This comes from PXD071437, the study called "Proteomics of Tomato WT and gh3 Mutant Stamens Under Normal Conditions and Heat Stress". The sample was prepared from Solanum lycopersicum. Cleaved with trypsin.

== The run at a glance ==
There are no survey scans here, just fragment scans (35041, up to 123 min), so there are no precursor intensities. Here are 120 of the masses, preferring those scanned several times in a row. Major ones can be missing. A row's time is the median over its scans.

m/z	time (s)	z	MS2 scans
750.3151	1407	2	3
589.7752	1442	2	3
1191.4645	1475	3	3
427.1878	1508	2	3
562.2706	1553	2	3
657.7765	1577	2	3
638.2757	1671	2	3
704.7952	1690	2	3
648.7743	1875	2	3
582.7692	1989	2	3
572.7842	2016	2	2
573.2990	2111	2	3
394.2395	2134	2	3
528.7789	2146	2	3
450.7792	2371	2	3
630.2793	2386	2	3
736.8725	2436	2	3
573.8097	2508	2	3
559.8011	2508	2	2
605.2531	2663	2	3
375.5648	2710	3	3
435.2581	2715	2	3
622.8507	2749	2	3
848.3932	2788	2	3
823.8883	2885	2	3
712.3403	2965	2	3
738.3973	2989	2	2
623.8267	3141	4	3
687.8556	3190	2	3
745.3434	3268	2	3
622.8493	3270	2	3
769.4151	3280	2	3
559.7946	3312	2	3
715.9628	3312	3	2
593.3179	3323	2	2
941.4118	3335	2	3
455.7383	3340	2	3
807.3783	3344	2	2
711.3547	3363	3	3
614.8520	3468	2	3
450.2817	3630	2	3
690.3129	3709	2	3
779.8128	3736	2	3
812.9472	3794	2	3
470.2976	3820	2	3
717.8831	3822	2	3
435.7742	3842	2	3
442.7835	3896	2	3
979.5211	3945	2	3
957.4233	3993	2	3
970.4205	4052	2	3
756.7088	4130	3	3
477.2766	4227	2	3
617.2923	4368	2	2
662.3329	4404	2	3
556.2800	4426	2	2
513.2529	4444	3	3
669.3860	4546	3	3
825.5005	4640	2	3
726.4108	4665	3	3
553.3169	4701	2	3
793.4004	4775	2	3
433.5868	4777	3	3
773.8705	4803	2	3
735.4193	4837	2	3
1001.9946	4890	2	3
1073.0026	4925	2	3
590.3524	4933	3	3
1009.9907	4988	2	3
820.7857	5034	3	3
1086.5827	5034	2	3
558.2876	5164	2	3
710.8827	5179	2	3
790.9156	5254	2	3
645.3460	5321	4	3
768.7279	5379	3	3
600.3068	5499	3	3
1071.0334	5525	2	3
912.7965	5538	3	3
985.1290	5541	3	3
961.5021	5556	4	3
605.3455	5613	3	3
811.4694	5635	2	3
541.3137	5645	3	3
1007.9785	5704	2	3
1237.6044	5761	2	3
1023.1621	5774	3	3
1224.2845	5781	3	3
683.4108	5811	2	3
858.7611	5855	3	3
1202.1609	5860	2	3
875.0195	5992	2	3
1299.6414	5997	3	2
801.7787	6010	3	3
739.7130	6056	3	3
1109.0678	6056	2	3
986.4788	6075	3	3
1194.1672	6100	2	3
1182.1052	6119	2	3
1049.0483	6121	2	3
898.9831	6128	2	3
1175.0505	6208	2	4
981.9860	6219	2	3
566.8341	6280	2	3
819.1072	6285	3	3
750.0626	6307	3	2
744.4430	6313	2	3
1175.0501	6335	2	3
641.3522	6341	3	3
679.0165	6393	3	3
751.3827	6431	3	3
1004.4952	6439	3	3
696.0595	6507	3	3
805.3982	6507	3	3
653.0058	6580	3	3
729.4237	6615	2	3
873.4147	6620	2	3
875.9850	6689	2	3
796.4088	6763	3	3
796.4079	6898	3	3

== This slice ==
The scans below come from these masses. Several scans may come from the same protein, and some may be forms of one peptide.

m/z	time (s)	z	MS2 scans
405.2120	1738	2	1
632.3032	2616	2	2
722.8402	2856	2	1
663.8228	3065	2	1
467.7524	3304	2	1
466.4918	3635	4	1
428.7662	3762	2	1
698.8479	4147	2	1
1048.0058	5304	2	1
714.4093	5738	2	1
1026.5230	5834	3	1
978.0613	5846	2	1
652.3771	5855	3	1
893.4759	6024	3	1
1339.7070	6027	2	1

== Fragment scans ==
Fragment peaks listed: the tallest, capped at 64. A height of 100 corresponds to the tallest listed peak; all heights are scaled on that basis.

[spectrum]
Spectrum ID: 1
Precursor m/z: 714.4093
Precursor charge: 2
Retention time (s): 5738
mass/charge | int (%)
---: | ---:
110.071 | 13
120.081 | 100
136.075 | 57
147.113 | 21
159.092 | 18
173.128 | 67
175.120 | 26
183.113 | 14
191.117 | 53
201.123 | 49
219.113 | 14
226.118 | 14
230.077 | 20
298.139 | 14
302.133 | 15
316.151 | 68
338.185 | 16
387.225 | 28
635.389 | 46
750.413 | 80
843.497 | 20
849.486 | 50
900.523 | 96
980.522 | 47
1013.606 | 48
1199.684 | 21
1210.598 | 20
ID: LSDVIGELQNLVK, probability 99%
Annotation: 147.113 -> y1+, 843.497 -> y7+, 900.523 -> y8+, 1013.606 -> y9+, 201.123 -> b2+, 316.151 -> b3+, 183.113 -> b2-H2O+, 298.139 -> b3-H2O+, 173.128 -> a2+, 302.133 -> int. SDV

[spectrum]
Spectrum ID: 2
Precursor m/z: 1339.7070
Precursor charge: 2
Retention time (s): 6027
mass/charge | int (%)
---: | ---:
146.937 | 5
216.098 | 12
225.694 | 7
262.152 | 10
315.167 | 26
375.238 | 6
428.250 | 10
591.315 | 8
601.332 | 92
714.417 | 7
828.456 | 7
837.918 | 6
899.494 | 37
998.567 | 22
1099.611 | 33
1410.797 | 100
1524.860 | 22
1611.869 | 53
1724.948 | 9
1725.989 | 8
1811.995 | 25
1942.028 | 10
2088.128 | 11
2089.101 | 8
ID: TNVLYFESISNPTLTVANIPELSR, probability 99%
Annotation: 262.152 -> y2+, 375.238 -> y3+, 601.332 -> y5+, 714.417 -> y6+, 828.456 -> y7+, 899.494 -> y8+, 998.567 -> y9+, 1099.611 -> y10+, 1410.797 -> y13+, 1524.860 -> y14+, 1611.869 -> y15+, 1724.948 -> y16+, 1811.995 -> y17+, 2088.128 -> y19+, 216.098 -> b2+, 315.167 -> b3+, 428.250 -> b4+, 591.315 -> b5+

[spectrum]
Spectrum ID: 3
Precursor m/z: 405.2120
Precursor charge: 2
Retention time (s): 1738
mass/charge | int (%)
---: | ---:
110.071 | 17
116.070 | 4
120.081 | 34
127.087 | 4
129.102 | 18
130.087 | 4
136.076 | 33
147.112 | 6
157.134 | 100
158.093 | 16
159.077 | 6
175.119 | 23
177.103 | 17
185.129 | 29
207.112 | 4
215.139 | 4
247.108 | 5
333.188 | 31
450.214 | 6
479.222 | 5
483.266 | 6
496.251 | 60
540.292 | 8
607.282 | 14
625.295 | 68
ID: ALEYGTR, probability 98%
Annotation: 175.119 -> y1+, 333.188 -> y3+, 496.251 -> y4+, 625.295 -> y5+, 185.129 -> b2+, 158.093 -> y1-NH3+, 479.222 -> y4-NH3+, 607.282 -> y5-H2O+, 157.134 -> a2+, 159.077 -> int. GT, 136.076 -> imm Y

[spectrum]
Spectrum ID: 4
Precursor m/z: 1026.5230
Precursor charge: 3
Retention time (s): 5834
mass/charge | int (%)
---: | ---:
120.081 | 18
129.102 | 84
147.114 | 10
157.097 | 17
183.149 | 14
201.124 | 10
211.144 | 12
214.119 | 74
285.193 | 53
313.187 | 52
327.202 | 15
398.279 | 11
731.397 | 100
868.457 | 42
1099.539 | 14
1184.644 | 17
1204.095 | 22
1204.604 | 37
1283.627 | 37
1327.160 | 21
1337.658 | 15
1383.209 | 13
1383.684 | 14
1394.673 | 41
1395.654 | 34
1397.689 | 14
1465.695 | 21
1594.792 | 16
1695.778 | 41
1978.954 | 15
ID: GVGVISASPLSMGLLTEAGGPEWHPASSELK, probability 90%
Annotation: 147.114 -> y1+, 731.397 -> y7+, 868.457 -> y8+, 1337.658 -> y12+, 1394.673 -> y13+, 1465.695 -> y14+, 1695.778 -> y16+, 1978.954 -> y19+, 1204.095 -> y23++, 1383.209 -> y27++, 157.097 -> b2+, 214.119 -> b3+, 313.187 -> b4+, 129.102 -> a2+, 285.193 -> a4+, 183.149 -> int. PL-CO, 201.124 -> int. IS, 211.144 -> int. PL, 1204.604 -> y23++ iso1

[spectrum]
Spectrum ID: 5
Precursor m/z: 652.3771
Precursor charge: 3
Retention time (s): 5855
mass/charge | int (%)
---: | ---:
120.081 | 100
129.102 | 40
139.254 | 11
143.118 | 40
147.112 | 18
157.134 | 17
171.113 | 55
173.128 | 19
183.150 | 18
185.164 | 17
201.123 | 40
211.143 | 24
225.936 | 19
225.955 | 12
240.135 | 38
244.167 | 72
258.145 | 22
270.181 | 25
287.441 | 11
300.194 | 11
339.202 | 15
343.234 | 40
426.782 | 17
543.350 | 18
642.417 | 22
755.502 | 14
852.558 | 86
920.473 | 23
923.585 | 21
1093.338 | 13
ID: GVTVVVDNTFAPLVLSPVK, probability 90%
Annotation: 147.112 -> y1+, 343.234 -> y3+, 543.350 -> y5+, 642.417 -> y6+, 755.502 -> y7+, 852.558 -> y8+, 426.782 -> y8++, 923.585 -> y9+, 258.145 -> b3+, 240.135 -> b3-H2O+, 339.202 -> b4-H2O+, 129.102 -> a2+, 173.128 -> int. VT-CO, 183.150 -> int. PL-CO, 201.123 -> int. VT, 211.143 -> int. PL, 300.194 -> int. VTV, 120.081 -> imm F

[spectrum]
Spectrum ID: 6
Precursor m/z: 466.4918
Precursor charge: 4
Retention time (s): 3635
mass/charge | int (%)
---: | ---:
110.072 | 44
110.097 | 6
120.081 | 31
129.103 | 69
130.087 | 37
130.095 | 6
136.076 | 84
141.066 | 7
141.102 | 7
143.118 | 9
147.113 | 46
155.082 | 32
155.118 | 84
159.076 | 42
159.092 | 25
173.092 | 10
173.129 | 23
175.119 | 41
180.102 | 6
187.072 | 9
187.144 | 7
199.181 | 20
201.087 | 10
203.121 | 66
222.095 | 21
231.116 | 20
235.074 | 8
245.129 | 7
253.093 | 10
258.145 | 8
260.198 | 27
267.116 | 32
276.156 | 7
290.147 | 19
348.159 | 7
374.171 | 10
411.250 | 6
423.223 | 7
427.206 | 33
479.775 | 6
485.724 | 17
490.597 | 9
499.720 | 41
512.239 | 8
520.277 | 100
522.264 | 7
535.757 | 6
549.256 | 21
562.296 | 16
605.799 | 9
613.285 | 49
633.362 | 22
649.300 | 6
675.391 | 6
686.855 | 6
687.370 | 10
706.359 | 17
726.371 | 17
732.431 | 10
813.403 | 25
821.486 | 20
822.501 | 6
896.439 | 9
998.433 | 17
ID: VMYPGLEDHPDHVLIK, probability 99%
Annotation: 147.113 -> y1+, 260.198 -> y2+, 187.144 -> y3++, 821.486 -> y7+, 411.250 -> y7++, 479.775 -> y8++, 686.855 -> y12++, 490.597 -> y13+++, 231.116 -> b2+, 129.103 -> y1-H2O+, 130.087 -> y1-NH3+, 203.121 -> a2+, 512.239 -> int. PGLED, 562.296 -> int. PDHVL, 110.072 -> imm H, 136.076 -> imm Y
Likely interfering peptide: DADKEETIM[Oxidation]SLWHDR, charge 4, m/z 466.22; its peaks: 175.119 -> y1+, 187.072 -> b2+, 290.147 -> y2+, 427.206 -> y3+, 613.285 -> y4+, 726.371 -> y5+, 813.403 -> y6+

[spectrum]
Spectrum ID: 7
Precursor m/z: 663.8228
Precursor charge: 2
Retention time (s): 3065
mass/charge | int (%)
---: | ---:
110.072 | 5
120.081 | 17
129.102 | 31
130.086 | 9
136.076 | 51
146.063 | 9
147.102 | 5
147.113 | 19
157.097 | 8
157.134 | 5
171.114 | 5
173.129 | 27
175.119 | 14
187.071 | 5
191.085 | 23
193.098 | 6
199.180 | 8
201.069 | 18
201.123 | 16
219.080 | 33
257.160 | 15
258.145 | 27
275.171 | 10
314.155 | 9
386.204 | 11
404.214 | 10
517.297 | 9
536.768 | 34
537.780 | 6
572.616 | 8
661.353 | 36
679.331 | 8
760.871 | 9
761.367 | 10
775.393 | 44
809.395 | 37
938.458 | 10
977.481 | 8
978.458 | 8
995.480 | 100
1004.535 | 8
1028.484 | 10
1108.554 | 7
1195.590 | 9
ID: MSIGYNGSLEQK, probability 99%
Annotation: 147.113 -> y1+, 275.171 -> y2+, 404.214 -> y3+, 517.297 -> y4+, 661.353 -> y6+, 775.393 -> y7+, 938.458 -> y8+, 995.480 -> y9+, 1108.554 -> y10+, 1195.590 -> y11+, 219.080 -> b2+, 129.102 -> y1-H2O+, 130.086 -> y1-NH3+, 257.160 -> y2-H2O+, 258.145 -> y2-NH3+, 386.204 -> y3-H2O+, 978.458 -> y9-NH3+, 201.069 -> b2-H2O+, 314.155 -> b3-H2O+, 191.085 -> a2+, 171.114 -> int. IG, 173.129 -> int. SI-CO, 201.123 -> int. SI, 136.076 -> imm Y

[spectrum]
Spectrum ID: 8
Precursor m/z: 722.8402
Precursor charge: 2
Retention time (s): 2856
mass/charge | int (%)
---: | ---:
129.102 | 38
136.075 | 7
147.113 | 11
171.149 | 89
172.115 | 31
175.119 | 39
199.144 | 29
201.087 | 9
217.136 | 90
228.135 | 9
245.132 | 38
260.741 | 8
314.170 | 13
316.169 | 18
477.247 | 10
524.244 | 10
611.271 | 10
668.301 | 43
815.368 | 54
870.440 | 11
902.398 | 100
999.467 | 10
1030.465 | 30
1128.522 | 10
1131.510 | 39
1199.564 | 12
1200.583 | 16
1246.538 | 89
ID: VVDTQSFGSAYDR, probability 99%
Annotation: 175.119 -> y1+, 524.244 -> y4+, 611.271 -> y5+, 668.301 -> y6+, 815.368 -> y7+, 902.398 -> y8+, 1030.465 -> y9+, 1131.510 -> y10+, 1246.538 -> y11+, 199.144 -> b2+, 314.170 -> b3+, 171.149 -> a2+, 136.075 -> imm Y

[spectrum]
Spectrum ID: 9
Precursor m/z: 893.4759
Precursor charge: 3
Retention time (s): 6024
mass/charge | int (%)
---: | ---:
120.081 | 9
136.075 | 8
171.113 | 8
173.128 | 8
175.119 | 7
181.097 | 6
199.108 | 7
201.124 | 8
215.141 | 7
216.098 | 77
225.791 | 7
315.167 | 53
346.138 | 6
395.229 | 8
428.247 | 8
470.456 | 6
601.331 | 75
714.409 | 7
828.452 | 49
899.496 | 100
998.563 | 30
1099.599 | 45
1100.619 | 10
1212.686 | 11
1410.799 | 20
Same neutral mass as scan 2, at another charge and at about the same time. Shared peaks include that scan's b4+, y5+, y6+, y7+, y8+, y9+, y10+ and y13+.
ID: TNVLYFESISNPTLTVANIPELSR, probability 99%
Annotation: 175.119 -> y1+, 601.331 -> y5+, 714.409 -> y6+, 828.452 -> y7+, 899.496 -> y8+, 998.563 -> y9+, 1099.599 -> y10+, 1212.686 -> y11+, 1410.799 -> y13+, 216.098 -> b2+, 315.167 -> b3+, 428.247 -> b4+, 171.113 -> int. VA, 173.128 -> int. SI-CO, 181.097 -> int. PT-H2O, 199.108 -> int. PT, 201.124 -> int. SI, 215.141 -> int. TL, 120.081 -> imm F, 136.075 -> imm Y

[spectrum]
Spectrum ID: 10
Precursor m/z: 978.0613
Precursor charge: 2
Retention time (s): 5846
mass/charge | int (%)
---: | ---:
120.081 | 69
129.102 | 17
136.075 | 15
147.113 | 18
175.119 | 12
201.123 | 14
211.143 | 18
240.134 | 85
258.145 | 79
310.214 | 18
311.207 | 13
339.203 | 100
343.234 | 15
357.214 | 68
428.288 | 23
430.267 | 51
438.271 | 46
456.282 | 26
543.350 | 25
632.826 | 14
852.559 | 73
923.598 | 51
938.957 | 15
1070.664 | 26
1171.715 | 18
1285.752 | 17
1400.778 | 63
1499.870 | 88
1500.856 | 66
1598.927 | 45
Same neutral mass as scan 5, in a different charge state and at about the same time. Shared peaks include that scan's b3+, y1+, y3+, y5+, y8+ and y9+.
ID: GVTVVVDNTFAPLVLSPVK, probability 99%
Annotation: 147.113 -> y1+, 343.234 -> y3+, 430.267 -> y4+, 543.350 -> y5+, 852.559 -> y8+, 923.598 -> y9+, 1070.664 -> y10+, 1171.715 -> y11+, 1285.752 -> y12+, 1400.778 -> y13+, 1598.927 -> y15+, 258.145 -> b3+, 357.214 -> b4+, 456.282 -> b5+, 240.134 -> b3-H2O+, 339.203 -> b4-H2O+, 438.271 -> b5-H2O+, 129.102 -> a2+, 428.288 -> a5+, 201.123 -> int. VT, 211.143 -> int. PL, 310.214 -> int. PLV, 120.081 -> imm F

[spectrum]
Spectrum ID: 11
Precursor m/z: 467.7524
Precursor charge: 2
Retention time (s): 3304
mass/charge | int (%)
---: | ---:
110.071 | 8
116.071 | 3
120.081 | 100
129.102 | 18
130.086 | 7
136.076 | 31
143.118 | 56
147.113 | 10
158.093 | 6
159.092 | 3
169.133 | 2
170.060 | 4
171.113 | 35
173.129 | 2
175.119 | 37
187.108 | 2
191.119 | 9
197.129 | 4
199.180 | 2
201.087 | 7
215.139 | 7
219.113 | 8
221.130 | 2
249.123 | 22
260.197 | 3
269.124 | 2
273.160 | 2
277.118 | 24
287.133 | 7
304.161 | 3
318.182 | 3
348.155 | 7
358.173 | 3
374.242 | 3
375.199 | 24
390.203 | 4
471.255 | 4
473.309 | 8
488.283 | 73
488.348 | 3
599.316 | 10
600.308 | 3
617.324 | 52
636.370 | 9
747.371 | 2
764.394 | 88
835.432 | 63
ID: VAFELAER, probability 99%
Annotation: 175.119 -> y1+, 304.161 -> y2+, 375.199 -> y3+, 488.283 -> y4+, 617.324 -> y5+, 764.394 -> y6+, 835.432 -> y7+, 171.113 -> b2+, 318.182 -> b3+, 158.093 -> y1-NH3+, 287.133 -> y2-NH3+, 358.173 -> y3-NH3+, 471.255 -> y4-NH3+, 599.316 -> y5-H2O+, 747.371 -> y6-NH3+, 143.118 -> a2+, 191.119 -> int. AF-CO, 201.087 -> int. AE, 219.113 -> int. AF, 249.123 -> int. FE-CO, 277.118 -> int. FE, 348.155 -> int. AFE, 390.203 -> int. FEL, 120.081 -> imm F

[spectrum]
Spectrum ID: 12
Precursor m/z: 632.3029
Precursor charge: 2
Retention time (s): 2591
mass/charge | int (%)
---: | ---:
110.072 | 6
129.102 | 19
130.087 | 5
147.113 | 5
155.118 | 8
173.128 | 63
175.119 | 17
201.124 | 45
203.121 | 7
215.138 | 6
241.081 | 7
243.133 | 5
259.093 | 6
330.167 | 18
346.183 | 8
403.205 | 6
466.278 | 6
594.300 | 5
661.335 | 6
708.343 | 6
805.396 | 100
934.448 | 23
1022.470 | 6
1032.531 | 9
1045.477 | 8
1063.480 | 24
ID: no reliable match

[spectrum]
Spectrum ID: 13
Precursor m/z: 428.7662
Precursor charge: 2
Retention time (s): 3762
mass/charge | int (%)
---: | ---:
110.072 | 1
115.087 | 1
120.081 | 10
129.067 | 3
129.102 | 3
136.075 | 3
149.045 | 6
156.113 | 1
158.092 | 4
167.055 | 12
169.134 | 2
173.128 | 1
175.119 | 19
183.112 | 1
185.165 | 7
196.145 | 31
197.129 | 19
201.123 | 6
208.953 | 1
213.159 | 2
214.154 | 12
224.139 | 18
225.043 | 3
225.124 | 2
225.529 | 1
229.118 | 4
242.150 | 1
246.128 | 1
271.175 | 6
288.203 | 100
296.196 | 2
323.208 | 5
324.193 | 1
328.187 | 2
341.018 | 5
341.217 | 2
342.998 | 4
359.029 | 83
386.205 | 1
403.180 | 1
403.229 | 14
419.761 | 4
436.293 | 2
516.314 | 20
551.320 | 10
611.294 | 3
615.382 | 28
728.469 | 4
ID: QLVIDLR, probability 70%
Annotation: 175.119 -> y1+, 288.203 -> y2+, 403.229 -> y3+, 516.314 -> y4+, 615.382 -> y5+, 728.469 -> y6+, 242.150 -> b2+, 341.217 -> b3+, 158.092 -> y1-NH3+, 271.175 -> y2-NH3+, 386.205 -> y3-NH3+, 224.139 -> b2-H2O+, 225.124 -> b2-NH3+, 323.208 -> b3-H2O+, 324.193 -> b3-NH3+, 436.293 -> b4-H2O+, 551.320 -> b5-H2O+, 214.154 -> a2+, 419.761 -> precursor-H2O++, 185.165 -> int. LV-CO, 201.123 -> int. ID-CO, 213.159 -> int. LV, 229.118 -> int. ID, 328.187 -> int. VID

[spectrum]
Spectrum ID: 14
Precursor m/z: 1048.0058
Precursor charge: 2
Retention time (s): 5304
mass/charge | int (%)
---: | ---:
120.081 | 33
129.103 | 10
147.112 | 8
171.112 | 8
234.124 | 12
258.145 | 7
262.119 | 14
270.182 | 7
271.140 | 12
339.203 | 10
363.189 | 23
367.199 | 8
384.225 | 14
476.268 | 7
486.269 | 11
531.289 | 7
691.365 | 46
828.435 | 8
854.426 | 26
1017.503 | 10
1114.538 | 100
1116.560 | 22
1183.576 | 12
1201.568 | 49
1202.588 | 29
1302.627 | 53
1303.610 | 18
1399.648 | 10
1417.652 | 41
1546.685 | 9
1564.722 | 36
ID: LGVNFFDTSPYYGGTLSEK, probability 99%
Annotation: 147.112 -> y1+, 363.189 -> y3+, 476.268 -> y4+, 691.365 -> y7+, 854.426 -> y8+, 1017.503 -> y9+, 1114.538 -> y10+, 1201.568 -> y11+, 1302.627 -> y12+, 1417.652 -> y13+, 1564.722 -> y14+, 171.112 -> b2+, 270.182 -> b3+, 384.225 -> b4+, 531.289 -> b5+, 129.103 -> y1-H2O+, 258.145 -> y2-H2O+, 1183.576 -> y11-H2O+, 1399.648 -> y13-H2O+, 1546.685 -> y14-H2O+, 367.199 -> b4-NH3+, 234.124 -> int. NF-CO, 262.119 -> int. NF, 271.140 -> int. GVN, 120.081 -> imm F

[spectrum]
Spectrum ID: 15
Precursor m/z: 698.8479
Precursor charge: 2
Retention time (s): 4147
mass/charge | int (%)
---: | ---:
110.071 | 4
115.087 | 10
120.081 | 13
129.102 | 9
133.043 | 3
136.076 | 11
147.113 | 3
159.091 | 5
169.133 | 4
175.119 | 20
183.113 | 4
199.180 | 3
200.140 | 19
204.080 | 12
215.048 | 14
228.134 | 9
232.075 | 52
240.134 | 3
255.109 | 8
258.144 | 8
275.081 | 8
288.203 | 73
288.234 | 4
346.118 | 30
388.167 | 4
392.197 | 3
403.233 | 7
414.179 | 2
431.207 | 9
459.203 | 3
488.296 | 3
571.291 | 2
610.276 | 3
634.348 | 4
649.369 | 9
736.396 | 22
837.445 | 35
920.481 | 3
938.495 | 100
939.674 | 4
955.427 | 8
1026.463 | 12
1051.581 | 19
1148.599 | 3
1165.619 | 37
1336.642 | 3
ID: AC[Carbamidomethyl]NITTSFVDIR, probability 99%
Annotation: 175.119 -> y1+, 288.203 -> y2+, 403.233 -> y3+, 649.369 -> y5+, 736.396 -> y6+, 837.445 -> y7+, 938.495 -> y8+, 1051.581 -> y9+, 1165.619 -> y10+, 232.075 -> b2+, 346.118 -> b3+, 459.203 -> b4+, 920.481 -> y8-H2O+, 1148.599 -> y10-NH3+, 204.080 -> a2+, 431.207 -> a4+, 200.140 -> int. NI-CO, 228.134 -> int. NI, 275.081 -> int. C[Carbamidomethyl]N, 388.167 -> int. C[Carbamidomethyl]NI, 120.081 -> imm F, 133.043 -> imm C(cam)

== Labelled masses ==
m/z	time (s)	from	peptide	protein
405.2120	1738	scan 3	ALEYGTR	Methionine gamma-lyase (A0A3Q7HX49)
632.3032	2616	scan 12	no label	-
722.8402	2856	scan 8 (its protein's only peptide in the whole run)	VVDTQSFGSAYDR	Uncharacterized protein (A0A3Q7G3K6) (rests on one peptide)
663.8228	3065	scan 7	MSIGYNGSLEQK	Methionine gamma-lyase (A0A3Q7HX49)
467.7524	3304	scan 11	VAFELAER	Methionine gamma-lyase (A0A3Q7HX49)
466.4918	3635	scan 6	VMYPGLEDHPDHVLIK	Methionine gamma-lyase (A0A3Q7HX49)
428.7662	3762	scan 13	QLVIDLR (uncertain)	-
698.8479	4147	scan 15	AC[Carbamidomethyl]NITTSFVDIR	Methionine gamma-lyase (A0A3Q7HX49)
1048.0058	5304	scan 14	LGVNFFDTSPYYGGTLSEK	NADP-dependent oxidoreductase domain-containing protein (A0A3Q7ERS3)
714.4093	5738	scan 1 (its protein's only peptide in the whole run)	LSDVIGELQNLVK	DUF1664 domain-containing protein (A0A3Q7IDE1) (rests on one peptide)
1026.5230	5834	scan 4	GVGVISASPLSMGLLTEAGGPEWHPASSELK	NADP-dependent oxidoreductase domain-containing protein (A0A3Q7ERS3)
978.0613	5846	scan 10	GVTVVVDNTFAPLVLSPVK	Methionine gamma-lyase (A0A3Q7HX49)
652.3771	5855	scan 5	GVTVVVDNTFAPLVLSPVK	Methionine gamma-lyase (A0A3Q7HX49)
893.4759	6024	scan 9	TNVLYFESISNPTLTVANIPELSR	Methionine gamma-lyase (A0A3Q7HX49)
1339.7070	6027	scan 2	TNVLYFESISNPTLTVANIPELSR	Methionine gamma-lyase (A0A3Q7HX49)

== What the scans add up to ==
- Scans 2, 3, 5, 6, 7, 9, 10, 11 and 15: 7 peptides of Methionine gamma-lyase (A0A3Q7HX49). These scans cover residues 38-49, 63-86, 92-110, 164-171, 186-192, 200-215 and 293-304 of its 317 residues.
- Scans 4 and 14: 2 peptides of NADP-dependent oxidoreductase domain-containing protein (LOC101254135, A0A3Q7ERS3). These scans cover residues 50-68 and 205-235 of its 321 residues.